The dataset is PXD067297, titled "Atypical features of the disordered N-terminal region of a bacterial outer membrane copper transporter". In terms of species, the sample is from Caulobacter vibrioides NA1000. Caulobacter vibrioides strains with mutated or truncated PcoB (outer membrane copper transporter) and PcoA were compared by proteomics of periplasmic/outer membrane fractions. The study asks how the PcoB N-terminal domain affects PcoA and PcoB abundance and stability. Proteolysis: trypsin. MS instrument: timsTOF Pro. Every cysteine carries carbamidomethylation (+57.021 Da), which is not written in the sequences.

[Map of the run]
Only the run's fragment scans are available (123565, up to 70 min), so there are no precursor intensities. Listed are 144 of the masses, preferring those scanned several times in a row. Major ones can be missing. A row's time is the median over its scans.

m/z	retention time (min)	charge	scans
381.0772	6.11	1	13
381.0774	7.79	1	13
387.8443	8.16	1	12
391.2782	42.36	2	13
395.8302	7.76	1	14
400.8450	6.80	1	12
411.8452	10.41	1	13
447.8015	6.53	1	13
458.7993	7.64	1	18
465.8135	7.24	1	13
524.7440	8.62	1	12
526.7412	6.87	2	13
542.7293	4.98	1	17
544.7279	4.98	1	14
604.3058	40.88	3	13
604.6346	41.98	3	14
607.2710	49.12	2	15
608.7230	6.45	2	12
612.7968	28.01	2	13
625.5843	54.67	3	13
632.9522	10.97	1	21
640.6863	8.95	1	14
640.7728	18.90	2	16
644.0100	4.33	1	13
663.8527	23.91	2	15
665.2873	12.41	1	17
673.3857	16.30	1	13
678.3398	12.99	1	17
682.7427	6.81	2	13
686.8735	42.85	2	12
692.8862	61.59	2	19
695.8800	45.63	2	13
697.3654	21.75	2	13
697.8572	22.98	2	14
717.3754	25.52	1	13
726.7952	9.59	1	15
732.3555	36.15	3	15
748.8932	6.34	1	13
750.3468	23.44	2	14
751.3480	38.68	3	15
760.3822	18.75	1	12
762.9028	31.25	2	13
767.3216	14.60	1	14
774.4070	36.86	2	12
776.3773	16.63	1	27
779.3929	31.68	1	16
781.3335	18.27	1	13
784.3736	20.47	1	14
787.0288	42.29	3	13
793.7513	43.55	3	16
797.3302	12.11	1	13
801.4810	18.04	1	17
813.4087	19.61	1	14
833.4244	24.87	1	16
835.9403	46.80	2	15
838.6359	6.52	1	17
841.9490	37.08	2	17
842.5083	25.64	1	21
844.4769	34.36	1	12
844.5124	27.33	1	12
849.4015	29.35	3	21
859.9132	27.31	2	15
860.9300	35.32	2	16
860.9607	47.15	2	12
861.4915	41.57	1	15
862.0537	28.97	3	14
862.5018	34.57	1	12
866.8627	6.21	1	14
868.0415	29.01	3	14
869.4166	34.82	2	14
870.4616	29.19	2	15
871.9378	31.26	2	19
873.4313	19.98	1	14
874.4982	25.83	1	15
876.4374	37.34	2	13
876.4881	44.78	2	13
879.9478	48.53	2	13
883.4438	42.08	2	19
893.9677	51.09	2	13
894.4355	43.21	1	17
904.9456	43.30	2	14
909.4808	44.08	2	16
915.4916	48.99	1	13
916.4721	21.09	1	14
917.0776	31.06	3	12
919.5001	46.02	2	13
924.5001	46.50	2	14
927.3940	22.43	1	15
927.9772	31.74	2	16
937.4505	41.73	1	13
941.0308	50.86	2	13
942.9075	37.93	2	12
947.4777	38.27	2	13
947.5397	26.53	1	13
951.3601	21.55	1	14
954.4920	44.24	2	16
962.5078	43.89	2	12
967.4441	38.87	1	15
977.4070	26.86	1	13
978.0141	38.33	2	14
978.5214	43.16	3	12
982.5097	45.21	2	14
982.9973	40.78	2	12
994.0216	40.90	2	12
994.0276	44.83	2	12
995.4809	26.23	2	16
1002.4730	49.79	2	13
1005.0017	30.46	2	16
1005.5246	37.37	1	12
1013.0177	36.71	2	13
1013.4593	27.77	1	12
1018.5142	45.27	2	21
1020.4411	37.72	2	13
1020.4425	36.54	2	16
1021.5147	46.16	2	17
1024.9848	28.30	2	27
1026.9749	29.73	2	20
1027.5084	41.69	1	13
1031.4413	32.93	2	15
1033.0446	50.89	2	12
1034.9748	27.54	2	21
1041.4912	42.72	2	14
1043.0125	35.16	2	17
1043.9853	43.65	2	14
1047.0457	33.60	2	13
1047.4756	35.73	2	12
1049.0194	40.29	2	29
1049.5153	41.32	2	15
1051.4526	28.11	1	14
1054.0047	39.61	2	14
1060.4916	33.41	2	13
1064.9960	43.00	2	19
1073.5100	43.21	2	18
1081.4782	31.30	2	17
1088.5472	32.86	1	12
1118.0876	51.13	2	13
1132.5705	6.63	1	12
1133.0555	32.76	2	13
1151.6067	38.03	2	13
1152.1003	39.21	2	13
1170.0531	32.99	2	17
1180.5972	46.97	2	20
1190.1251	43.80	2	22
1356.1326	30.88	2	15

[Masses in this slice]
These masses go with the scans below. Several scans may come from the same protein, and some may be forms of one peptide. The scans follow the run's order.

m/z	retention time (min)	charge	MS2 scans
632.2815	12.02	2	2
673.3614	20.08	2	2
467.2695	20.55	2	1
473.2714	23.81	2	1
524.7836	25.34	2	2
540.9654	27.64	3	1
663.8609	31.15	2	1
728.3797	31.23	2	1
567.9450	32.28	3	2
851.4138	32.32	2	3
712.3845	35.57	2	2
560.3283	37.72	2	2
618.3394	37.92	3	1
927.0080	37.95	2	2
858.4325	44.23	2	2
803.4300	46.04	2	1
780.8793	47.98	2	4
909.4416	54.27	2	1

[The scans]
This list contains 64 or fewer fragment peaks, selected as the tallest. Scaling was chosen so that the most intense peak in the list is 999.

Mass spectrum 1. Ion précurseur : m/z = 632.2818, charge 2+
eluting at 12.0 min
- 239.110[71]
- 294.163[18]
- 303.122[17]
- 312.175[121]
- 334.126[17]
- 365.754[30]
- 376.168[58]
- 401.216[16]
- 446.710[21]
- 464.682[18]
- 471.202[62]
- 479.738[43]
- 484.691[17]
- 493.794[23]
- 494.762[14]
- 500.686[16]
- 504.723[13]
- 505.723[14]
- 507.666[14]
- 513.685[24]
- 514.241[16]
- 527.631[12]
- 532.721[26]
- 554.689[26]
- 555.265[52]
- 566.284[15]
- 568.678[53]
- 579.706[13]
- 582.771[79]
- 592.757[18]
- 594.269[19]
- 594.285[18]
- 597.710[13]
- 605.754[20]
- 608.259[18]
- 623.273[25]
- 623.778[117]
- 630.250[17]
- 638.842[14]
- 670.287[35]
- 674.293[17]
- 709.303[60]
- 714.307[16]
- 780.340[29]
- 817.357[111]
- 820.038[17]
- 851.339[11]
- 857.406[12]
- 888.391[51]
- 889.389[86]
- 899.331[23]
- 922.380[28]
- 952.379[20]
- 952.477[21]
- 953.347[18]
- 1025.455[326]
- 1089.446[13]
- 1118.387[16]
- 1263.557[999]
Peptide matches:
- THHAFDAGDHR (very high)
Identified fragments: 239.11 (b(2)); 312.18 (y(2)); 376.17 (b(3)); 504.72 (y(9)-NH3²⁺); 555.27 (y(5)); 566.28 (a(5)); 594.29 (b(5)); 623.27 (parent-H2O²⁺); 623.78 (parent-NH3²⁺); 670.29 (y(6)); 709.30 (b(6)); 780.34 (b(7)); 817.36 (y(7)); 888.39 (y(8)); 952.38 (b(9)); 1025.46 (y(9)); 1089.45 (b(10)); 1263.56 (parent)

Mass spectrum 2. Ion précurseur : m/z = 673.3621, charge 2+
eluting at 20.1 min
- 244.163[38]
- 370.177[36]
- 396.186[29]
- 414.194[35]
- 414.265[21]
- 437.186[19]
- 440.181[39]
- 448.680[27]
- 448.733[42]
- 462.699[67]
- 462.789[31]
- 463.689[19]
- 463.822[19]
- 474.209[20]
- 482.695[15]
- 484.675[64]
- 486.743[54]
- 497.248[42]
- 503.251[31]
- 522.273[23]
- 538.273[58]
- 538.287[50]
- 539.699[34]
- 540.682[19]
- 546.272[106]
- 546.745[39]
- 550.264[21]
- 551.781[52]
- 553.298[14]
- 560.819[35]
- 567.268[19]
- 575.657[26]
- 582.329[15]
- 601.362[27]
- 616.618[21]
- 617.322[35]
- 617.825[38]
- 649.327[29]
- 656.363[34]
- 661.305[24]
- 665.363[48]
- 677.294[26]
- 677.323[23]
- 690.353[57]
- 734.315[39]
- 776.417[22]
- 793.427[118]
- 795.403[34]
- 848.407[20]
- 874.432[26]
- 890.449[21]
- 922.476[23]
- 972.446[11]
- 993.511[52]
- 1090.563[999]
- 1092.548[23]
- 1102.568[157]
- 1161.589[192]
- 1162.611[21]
Peptide matches:
- LAAPAEHGGQGLPK (very high)
Identified fragments: 244.16 (y(2)); 414.27 (y(4)); 497.25 (y(10)²⁺); 551.78 (b(12)²⁺); 553.30 (b(6)); 582.33 (y(6)-NH3); 656.36 (y(7)); 690.35 (b(7)); 776.42 (y(8)-NH3); 793.43 (y(8)); 922.48 (y(9)); 972.45 (b(11)-NH3); 993.51 (y(10)); 1090.56 (y(11)); 1102.57 (b(12)); 1161.59 (y(12))

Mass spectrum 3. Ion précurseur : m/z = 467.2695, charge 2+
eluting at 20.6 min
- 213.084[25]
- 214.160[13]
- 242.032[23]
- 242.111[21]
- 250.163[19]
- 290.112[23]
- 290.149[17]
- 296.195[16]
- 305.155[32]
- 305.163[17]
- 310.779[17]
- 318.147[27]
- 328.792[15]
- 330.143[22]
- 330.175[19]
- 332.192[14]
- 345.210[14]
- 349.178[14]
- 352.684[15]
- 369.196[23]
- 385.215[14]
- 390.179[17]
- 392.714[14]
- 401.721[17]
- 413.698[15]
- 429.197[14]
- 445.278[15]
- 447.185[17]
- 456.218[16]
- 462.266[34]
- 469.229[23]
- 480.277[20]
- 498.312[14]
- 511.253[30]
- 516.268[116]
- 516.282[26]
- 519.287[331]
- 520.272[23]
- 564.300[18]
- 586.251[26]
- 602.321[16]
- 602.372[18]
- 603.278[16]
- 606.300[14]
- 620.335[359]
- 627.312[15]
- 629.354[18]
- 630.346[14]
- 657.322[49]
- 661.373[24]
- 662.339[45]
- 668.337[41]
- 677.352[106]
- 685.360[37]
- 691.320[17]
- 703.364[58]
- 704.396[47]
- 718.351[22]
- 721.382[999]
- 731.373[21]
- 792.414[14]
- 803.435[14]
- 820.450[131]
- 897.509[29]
Peptide matches:
- IVTTGLSSR (very high)
Identified fragments: 296.20 (b(3)-H2O); 349.18 (y(3)); 352.68 (y(7)-NH3²⁺); 401.72 (y(8)-H2O²⁺); 462.27 (y(4)); 519.29 (y(5)); 602.32 (y(6)-H2O); 620.34 (y(6)); 721.38 (y(7)); 820.45 (y(8))

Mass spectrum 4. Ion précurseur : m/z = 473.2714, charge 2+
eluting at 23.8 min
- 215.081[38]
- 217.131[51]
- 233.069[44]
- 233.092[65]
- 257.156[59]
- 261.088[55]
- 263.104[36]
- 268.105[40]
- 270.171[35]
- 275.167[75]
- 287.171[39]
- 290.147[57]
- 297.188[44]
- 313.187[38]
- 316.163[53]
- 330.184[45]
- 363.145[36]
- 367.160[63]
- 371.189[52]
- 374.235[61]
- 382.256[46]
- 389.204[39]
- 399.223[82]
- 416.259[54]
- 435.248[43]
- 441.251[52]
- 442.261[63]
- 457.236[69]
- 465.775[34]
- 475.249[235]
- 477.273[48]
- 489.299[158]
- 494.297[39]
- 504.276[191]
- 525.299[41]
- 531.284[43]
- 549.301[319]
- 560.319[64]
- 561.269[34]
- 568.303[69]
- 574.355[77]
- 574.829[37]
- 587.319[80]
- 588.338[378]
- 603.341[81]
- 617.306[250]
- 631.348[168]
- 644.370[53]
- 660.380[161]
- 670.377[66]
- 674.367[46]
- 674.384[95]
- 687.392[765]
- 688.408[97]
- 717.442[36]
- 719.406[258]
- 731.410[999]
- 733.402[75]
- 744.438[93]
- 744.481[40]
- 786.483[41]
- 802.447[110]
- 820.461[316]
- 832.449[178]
Peptide matches:
- LTGAVTLDR (very high)
Identified fragments: 290.15 (y(2)); 442.26 (b(5)); 504.28 (y(4)); 525.30 (b(6)-H2O); 603.34 (y(5)); 674.38 (y(6)); 731.41 (y(7)); 832.45 (y(8))

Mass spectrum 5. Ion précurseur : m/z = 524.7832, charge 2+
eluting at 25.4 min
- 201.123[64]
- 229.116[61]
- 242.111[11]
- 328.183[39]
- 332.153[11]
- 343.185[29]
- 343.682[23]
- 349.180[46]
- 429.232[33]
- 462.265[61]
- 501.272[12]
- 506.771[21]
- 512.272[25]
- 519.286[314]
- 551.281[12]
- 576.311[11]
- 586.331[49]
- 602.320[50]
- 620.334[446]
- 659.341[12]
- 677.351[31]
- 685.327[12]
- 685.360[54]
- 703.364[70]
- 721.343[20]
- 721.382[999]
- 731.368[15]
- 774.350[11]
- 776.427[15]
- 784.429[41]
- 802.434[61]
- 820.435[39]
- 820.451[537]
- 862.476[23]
Against scan 3, this peptide measures about 115.03 Da heavier. Recurring here: that scan's y(3), y(4), y(5), y(6), y(7) and y(8).
Peptide matches:
- DIVTTGLSSR (very high)
Identified fragments: 201.12 (a(2)); 229.12 (b(2)); 328.18 (b(3)); 332.15 (y(3)-NH3); 349.18 (y(3)); 429.23 (b(4)); 462.27 (y(4)); 501.27 (y(5)-H2O); 512.27 (b(5)-H2O); 519.29 (y(5)); 602.32 (y(6)-H2O); 620.33 (y(6)); 703.36 (y(7)-H2O); 721.38 (y(7)); 802.43 (y(8)-H2O); 820.45 (y(8))

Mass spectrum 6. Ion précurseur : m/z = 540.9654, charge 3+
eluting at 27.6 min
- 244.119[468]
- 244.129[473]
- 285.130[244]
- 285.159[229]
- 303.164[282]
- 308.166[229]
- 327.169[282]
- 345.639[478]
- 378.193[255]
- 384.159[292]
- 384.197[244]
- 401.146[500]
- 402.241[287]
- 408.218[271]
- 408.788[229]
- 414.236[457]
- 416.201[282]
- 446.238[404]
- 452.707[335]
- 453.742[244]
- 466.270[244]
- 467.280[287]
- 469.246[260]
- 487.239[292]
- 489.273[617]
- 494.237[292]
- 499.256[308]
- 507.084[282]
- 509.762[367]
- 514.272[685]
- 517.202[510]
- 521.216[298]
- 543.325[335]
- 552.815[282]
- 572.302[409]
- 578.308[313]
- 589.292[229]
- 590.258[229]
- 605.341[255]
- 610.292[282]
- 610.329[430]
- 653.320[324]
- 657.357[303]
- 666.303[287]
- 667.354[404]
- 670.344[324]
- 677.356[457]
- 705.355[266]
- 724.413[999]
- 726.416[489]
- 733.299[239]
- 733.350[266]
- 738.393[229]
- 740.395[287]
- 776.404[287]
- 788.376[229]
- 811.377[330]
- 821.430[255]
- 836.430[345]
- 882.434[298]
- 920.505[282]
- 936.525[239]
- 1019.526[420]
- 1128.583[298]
Peptide matches:
- AHVGGTSLAPQLSGVAR (moderate)
Identified fragments: 308.17 (b(3)); 402.24 (y(4)); 414.24 (y(8)²⁺); 446.24 (b(10)²⁺); 489.27 (y(5)); 610.29 (b(7)); 610.33 (b(13)²⁺); 657.36 (y(14)²⁺); 705.36 (b(8)-H2O); 776.40 (b(9)-H2O); 1019.53 (b(11))

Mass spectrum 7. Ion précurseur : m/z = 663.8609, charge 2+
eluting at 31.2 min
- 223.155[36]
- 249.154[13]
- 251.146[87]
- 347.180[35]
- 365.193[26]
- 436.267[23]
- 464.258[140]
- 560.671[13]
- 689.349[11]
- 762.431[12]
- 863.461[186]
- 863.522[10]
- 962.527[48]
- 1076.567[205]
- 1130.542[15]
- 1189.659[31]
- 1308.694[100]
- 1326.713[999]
Peptide matches:
- HLNVPSIYVER (high)
Identified fragments: 223.16 (a(2)); 251.15 (b(2)); 347.18 (b(3)-H2O); 365.19 (b(3)); 436.27 (a(4)); 464.26 (b(4)); 689.35 (int(PSIYVE)); 863.46 (y(7)); 962.53 (y(8)); 1076.57 (y(9)); 1189.66 (y(10)); 1326.71 (parent)

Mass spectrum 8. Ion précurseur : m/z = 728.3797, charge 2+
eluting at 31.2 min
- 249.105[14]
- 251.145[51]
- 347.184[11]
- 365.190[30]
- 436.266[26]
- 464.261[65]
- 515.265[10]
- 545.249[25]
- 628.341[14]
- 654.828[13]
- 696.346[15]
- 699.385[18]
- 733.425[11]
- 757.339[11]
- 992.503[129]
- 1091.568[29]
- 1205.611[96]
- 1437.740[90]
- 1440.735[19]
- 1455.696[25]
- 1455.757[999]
Against scan 7, this peptide measures about 129.04 Da heavier. The peaks in common include scan 7's b(3) and b(4). Shifted by that mass: that scan's y(7) to 992.50 (y(8) here), y(8) to 1091.57 (y(9) here), y(9) to 1205.61 (y(10) here).
Peptide matches:
- HLNVPSIYVERE (high)
Identified fragments: 347.18 (b(3)-H2O); 365.19 (b(3)); 436.27 (a(4)); 464.26 (b(4)); 992.50 (y(8)); 1091.57 (y(9)); 1205.61 (y(10)); 1455.76 (parent)

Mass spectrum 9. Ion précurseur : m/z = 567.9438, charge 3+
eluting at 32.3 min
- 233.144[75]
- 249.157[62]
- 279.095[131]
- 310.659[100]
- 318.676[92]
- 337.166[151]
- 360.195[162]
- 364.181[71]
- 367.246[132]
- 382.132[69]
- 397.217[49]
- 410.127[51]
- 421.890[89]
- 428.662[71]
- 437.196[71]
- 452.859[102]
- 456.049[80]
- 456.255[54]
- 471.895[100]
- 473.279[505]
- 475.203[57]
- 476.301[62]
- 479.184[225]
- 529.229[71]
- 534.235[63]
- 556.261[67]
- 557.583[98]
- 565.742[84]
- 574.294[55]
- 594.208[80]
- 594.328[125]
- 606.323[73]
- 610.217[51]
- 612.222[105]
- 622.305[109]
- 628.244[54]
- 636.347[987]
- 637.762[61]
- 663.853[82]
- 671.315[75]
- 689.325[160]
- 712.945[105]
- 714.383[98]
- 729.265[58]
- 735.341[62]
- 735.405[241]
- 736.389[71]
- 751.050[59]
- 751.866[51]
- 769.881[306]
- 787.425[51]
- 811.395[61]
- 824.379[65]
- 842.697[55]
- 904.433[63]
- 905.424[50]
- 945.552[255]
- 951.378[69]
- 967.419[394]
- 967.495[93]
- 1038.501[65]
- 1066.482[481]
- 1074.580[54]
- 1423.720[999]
Peptide matches:
- YDPDHEPLVYLQGR (very high)
Identified fragments: 279.10 (b(2)); 318.68 (y(5)²⁺); 360.20 (y(3)); 382.13 (int(DHE)); 456.26 (y(4)-NH3); 473.28 (y(4)); 475.20 (b(8)-H2O²⁺); 479.18 (int(PDHE)); 606.32 (y(10)²⁺); 610.22 (b(5)-H2O); 628.24 (b(5)); 636.35 (y(5)); 663.85 (y(11)²⁺); 689.33 (int(PDHEPL)); 735.41 (y(6)); 769.88 (y(13)²⁺); 945.55 (y(8)); 967.42 (b(8)); 1066.48 (b(9)); 1074.58 (y(9)); 1423.72 (y(12))

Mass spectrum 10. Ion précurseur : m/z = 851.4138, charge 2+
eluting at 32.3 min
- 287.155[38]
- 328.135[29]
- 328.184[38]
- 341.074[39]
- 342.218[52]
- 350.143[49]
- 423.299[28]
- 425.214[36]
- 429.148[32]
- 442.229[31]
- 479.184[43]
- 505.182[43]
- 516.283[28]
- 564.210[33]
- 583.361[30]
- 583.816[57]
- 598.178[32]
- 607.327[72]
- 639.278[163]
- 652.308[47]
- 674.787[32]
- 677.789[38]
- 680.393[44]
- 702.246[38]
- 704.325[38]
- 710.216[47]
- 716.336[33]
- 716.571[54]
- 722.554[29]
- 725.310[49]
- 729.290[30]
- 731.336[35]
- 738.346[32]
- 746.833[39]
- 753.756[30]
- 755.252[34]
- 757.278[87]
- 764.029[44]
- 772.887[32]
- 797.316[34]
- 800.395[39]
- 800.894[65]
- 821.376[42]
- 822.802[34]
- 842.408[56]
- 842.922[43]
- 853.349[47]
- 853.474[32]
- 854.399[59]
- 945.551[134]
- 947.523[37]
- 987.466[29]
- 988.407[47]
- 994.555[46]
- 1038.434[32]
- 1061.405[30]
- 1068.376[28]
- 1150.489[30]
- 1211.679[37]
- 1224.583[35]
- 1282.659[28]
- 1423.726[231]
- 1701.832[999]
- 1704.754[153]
Peptide matches:
- YDPDHEPLVYLQGR (low)
Identified fragments: 757.28 (b(6)); 842.41 (parent-H2O²⁺); 945.55 (y(8)); 1423.73 (y(12)); 1701.83 (parent)

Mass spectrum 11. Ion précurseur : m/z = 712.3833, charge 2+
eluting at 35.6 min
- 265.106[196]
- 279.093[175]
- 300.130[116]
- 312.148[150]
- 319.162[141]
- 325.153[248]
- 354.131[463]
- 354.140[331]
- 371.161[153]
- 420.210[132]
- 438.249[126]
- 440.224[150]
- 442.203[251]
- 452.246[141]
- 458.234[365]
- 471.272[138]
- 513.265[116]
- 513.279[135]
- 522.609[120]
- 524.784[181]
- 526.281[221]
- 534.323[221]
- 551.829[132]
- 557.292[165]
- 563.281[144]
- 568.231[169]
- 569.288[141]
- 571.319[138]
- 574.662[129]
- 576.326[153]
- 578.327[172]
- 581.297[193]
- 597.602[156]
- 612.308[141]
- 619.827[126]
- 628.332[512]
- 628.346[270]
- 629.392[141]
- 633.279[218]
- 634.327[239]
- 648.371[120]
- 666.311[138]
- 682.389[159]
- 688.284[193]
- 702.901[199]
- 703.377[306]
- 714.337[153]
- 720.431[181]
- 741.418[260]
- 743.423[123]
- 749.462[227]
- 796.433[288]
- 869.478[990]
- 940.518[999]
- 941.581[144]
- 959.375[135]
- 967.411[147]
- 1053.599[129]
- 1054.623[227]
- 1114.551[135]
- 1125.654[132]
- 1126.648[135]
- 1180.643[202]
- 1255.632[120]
Peptide matches:
- ANGGAIAGALGLPADR (very high)
Identified fragments: 300.13 (b(4)); 354.14 (b(5)-NH3); 371.16 (b(5)); 440.22 (y(4)-H2O); 458.23 (y(4)); 571.32 (y(5)); 612.31 (b(8)); 628.35 (y(6)); 666.31 (b(9)-NH3); 703.38 (parent-H2O²⁺); 741.42 (y(7)); 796.43 (b(10)); 869.48 (y(9)); 940.52 (y(10)); 1053.60 (y(11))

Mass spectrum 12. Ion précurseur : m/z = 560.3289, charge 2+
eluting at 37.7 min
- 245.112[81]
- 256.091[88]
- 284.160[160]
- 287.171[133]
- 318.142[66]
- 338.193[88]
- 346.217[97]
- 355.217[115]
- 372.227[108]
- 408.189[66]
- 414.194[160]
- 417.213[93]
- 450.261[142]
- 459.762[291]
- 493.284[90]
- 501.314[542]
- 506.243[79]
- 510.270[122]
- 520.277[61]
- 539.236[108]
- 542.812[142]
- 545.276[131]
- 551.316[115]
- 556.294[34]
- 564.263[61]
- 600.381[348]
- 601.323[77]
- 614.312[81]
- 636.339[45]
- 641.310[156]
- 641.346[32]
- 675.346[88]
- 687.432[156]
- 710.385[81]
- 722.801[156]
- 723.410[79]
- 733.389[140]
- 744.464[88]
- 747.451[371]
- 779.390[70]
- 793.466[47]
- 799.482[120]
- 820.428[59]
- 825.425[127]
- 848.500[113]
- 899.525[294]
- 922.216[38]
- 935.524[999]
Peptide matches:
- LASTFVGLGVR (very high)
Identified fragments: 501.31 (y(5)); 520.28 (b(5)); 600.38 (y(6)); 747.45 (y(7)); 848.50 (y(8)); 935.52 (y(9))

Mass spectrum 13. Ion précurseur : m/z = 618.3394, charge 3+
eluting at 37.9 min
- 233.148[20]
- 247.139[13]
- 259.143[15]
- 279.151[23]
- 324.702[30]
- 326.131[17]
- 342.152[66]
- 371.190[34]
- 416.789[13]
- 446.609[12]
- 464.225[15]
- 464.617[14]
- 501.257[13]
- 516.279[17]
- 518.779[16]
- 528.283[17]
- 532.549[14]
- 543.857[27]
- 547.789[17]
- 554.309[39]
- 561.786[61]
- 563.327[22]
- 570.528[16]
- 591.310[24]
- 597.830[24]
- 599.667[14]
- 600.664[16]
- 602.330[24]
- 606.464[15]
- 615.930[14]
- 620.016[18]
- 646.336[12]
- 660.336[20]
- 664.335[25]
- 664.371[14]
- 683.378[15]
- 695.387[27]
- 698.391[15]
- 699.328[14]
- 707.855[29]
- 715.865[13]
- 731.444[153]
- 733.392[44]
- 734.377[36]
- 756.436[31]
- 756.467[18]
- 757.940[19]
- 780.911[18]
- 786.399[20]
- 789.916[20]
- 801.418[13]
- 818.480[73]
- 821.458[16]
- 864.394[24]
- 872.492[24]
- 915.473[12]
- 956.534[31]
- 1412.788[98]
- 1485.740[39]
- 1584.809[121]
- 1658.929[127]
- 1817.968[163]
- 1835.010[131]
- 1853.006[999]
Peptide matches:
- GHFVLSSGLHSPVFLQK (very high)
Identified fragments: 342.15 (b(3)); 554.31 (b(5)); 561.79 (b(11)²⁺); 563.33 (y(10)²⁺); 597.83 (y(11)-H2O²⁺); 698.39 (y(13)-NH3²⁺); 731.44 (y(6)); 733.39 (b(14)²⁺); 756.44 (y(14)²⁺); 780.91 (b(15)-H2O²⁺); 789.92 (b(15)²⁺); 818.48 (y(7)); 821.46 (y(15)-NH3²⁺); 1412.79 (y(13)); 1658.93 (y(15)); 1853.01 (parent)

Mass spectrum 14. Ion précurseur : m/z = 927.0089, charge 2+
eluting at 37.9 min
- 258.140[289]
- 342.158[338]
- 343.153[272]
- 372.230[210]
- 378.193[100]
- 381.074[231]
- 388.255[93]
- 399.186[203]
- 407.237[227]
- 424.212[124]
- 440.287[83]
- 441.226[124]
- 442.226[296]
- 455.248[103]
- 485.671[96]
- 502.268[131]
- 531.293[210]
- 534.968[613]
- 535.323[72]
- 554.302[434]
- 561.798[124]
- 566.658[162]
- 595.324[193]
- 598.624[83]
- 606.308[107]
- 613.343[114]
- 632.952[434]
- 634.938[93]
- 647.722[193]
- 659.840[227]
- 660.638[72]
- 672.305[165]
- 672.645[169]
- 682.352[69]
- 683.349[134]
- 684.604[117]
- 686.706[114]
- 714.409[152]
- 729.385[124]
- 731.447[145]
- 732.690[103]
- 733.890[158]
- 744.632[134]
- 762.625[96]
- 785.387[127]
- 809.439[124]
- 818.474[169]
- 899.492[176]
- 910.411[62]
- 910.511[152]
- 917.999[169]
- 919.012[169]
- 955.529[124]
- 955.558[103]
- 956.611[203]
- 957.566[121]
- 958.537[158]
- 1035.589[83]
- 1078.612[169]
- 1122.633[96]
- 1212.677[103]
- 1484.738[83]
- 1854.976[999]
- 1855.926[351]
The same neutral mass as scan 13, in a different charge state and at about the same time. The peaks in common include that scan's b(3), b(5), b(11)²⁺, y(6) and y(7).
Peptide matches:
- GHFVLSSGLHSPVFLQK (very high)
Identified fragments: 258.14 (y(2)-NH3); 342.16 (b(3)); 388.26 (y(3)); 441.23 (b(4)); 535.32 (y(4)); 554.30 (b(5)); 561.80 (b(11)²⁺); 659.84 (b(13)²⁺); 714.41 (y(6)-NH3); 731.45 (y(6)); 785.39 (b(8)); 818.47 (y(7)); 918.00 (parent-H2O²⁺); 955.53 (y(8)); 1212.68 (y(11))

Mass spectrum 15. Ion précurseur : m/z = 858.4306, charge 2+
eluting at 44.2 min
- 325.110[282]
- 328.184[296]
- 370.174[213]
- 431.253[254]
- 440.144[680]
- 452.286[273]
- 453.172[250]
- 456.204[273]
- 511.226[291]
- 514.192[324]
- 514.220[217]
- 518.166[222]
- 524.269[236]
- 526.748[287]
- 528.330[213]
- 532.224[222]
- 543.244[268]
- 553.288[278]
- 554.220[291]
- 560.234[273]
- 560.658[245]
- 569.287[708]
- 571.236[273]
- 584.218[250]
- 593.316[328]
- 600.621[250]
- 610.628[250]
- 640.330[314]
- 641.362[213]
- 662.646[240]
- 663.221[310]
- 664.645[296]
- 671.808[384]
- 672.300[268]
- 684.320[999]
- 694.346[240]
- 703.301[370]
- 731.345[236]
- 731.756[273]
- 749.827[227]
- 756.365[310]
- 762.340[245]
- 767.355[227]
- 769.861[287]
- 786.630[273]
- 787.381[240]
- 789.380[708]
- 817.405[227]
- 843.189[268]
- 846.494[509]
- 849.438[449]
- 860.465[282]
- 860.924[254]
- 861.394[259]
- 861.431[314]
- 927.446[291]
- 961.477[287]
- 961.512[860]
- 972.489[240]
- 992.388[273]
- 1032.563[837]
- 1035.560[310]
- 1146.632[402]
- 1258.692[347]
Peptide matches:
- DSN(-17.03)GTLLADGDTVTLIK (very low)
Identified fragments: 440.14 (b(5)-H2O); 543.24 (a(6)); 571.24 (b(6)); 684.32 (b(7)); 846.49 (y(8)); 849.44 (parent-H2O²⁺); 961.51 (y(9)); 1032.56 (y(10))

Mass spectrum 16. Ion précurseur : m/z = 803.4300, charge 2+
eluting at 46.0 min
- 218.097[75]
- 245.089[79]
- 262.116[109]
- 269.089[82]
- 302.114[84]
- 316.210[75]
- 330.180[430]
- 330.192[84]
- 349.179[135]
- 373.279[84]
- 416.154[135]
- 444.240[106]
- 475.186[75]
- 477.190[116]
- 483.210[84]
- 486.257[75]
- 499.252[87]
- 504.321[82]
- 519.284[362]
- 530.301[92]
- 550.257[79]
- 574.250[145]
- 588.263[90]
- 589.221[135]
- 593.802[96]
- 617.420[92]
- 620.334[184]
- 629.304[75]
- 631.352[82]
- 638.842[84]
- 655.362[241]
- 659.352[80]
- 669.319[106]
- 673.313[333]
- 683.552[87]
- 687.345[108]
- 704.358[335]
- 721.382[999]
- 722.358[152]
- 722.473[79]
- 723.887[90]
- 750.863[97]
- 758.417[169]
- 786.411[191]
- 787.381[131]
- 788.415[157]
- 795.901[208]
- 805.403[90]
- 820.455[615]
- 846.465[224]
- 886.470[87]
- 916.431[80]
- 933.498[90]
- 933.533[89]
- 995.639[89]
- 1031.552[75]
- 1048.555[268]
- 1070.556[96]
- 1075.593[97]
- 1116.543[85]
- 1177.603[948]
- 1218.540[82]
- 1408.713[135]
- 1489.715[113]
Compared with scan 5, this peptide measures about 557.29 Da heavier. The peaks in common include scan 5's y(3), y(5), y(6), y(7) and y(8). Moved by the same mass: that scan's b(2) to 786.41 (b(7) here).
Peptide matches:
- VVMVEDIVTTGLSSR (very high)
Identified fragments: 330.18 (b(3)); 349.18 (y(3)); 475.19 (int(MVED)); 519.28 (y(5)); 620.33 (y(6)); 638.84 (y(12)²⁺); 673.31 (b(6)); 704.36 (y(13)²⁺); 721.38 (y(7)); 786.41 (b(7)); 820.46 (y(8)); 933.53 (y(9)); 1031.55 (y(10)-NH3); 1048.56 (y(10)); 1177.60 (y(11))

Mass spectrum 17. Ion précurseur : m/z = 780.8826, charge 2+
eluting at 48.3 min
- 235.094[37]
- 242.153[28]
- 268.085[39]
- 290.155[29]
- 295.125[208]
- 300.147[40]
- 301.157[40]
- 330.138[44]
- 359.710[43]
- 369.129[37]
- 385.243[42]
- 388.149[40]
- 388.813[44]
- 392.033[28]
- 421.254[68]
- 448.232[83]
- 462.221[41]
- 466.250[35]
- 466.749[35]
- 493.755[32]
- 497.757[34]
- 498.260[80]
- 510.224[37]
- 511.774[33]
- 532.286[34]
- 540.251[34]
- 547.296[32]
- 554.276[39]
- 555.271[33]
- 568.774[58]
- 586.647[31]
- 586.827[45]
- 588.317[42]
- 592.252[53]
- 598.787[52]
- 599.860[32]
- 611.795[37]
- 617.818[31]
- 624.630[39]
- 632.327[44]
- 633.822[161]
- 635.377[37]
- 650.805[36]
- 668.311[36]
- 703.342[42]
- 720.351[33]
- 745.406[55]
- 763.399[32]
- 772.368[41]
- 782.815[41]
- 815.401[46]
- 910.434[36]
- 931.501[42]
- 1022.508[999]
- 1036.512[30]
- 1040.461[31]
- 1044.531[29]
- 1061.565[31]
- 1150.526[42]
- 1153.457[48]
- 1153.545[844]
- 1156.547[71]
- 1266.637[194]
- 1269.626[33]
Peptide matches:
- LGIHGSPTCVMLFE (moderate)
Identified fragments: 295.13 (y(2)); 421.25 (b(4)); 462.22 (b(9)²⁺); 547.30 (b(6)-H2O); 633.82 (b(12)²⁺); 745.41 (b(8)-H2O); 763.40 (b(8)); 772.37 (parent-NH3²⁺); 1022.51 (b(10)); 1153.55 (b(11)); 1266.64 (b(12))

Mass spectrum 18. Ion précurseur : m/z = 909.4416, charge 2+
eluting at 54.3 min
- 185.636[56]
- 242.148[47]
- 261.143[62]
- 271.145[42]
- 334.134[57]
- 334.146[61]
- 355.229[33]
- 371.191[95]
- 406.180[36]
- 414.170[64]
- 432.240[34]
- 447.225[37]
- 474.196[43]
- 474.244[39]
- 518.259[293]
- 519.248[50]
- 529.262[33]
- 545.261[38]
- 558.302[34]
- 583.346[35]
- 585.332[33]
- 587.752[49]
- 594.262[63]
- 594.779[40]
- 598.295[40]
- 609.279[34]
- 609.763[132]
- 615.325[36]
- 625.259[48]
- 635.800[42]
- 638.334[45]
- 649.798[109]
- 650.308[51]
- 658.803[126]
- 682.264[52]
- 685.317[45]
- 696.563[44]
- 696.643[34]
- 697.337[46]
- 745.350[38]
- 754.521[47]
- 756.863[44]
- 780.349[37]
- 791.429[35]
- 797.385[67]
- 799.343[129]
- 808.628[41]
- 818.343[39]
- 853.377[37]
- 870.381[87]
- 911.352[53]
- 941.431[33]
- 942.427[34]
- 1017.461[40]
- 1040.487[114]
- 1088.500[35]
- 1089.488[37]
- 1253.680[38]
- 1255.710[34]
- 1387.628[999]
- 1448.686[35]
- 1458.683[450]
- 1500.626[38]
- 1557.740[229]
Peptide matches:
- LADAFPEADADTVAAVLE (moderate)
Identified fragments: 242.15 (int(VAA)); 261.14 (y(2)); 371.19 (b(4)); 518.26 (b(5)); 583.35 (y(6)-H2O); 797.39 (b(8)-H2O); 1387.63 (b(14)); 1458.68 (b(15)); 1557.74 (b(16))

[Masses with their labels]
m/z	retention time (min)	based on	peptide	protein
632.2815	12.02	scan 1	THHAFDAGDHR	FMN reductase (A0A0H3CAG3)
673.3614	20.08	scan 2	LAAPAEHGGQGLPK	3-methylmercaptopropionyl-CoA dehydrogenase (A0A0H3CCF5)
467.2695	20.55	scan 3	IVTTGLSSR	pyrE
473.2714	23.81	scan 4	LTGAVTLDR	Translocation and assembly module TamB C-terminal domain-containing protein (A0A0H3C8I6)
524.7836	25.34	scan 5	DIVTTGLSSR	pyrE
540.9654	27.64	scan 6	AHVGGTSLAPQLSGVAR (uncertain)	Translocation and assembly module TamB C-terminal domain-containing protein (A0A0H3C8I6), if the peptide is right
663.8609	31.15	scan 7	HLNVPSIYVER	pyrE
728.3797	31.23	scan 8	HLNVPSIYVERE	pyrE
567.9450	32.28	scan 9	YDPDHEPLVYLQGR	FMN reductase (A0A0H3CAG3)
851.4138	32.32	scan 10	YDPDHEPLVYLQGR (uncertain)	FMN reductase (A0A0H3CAG3), if the peptide is right
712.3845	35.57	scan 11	ANGGAIAGALGLPADR	Translocation and assembly module TamB C-terminal domain-containing protein (A0A0H3C8I6)
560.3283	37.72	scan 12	LASTFVGLGVR	moaA
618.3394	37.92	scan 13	GHFVLSSGLHSPVFLQK	pyrE
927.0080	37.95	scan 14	GHFVLSSGLHSPVFLQK	pyrE
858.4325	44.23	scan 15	DSN(-17.03)GTLLADGDTVTLIK (only a guess)	Alkylphosphonate utilization operon protein PhnA (A0A0H3CBE6), if the peptide is right
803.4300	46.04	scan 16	VVMVEDIVTTGLSSR	pyrE
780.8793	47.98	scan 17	LGIHGSPTCVMLFE (uncertain)	3-methylmercaptopropionyl-CoA dehydrogenase (A0A0H3CCF5), if the peptide is right
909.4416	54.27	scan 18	LADAFPEADADTVAAVLE (uncertain)	3-methylmercaptopropionyl-CoA dehydrogenase (A0A0H3CCF5), if the peptide is right

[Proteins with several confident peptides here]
- Scans 1 and 9: 2 peptides of FMN reductase (CCNA_02358, A0A0H3CAG3). These scans cover residues 131-141 and 152-165 of its 174 residues. Scan 10 may belong here too.
- Scans 3, 5, 7, 8, 13, 14 and 16: 6 peptides of Orotate phosphoribosyltransferase (pyrE, B8H621). These scans cover residues 19-35, 83-94 and 112-126 of its 194 residues.
- Scans 4 and 11: 2 peptides of Translocation and assembly module TamB C-terminal domain-containing protein (CCNA_01676, A0A0H3C8I6). These scans cover residues 210-225 and 1095-1103 of its 1373 residues. Scan 6 may belong here too.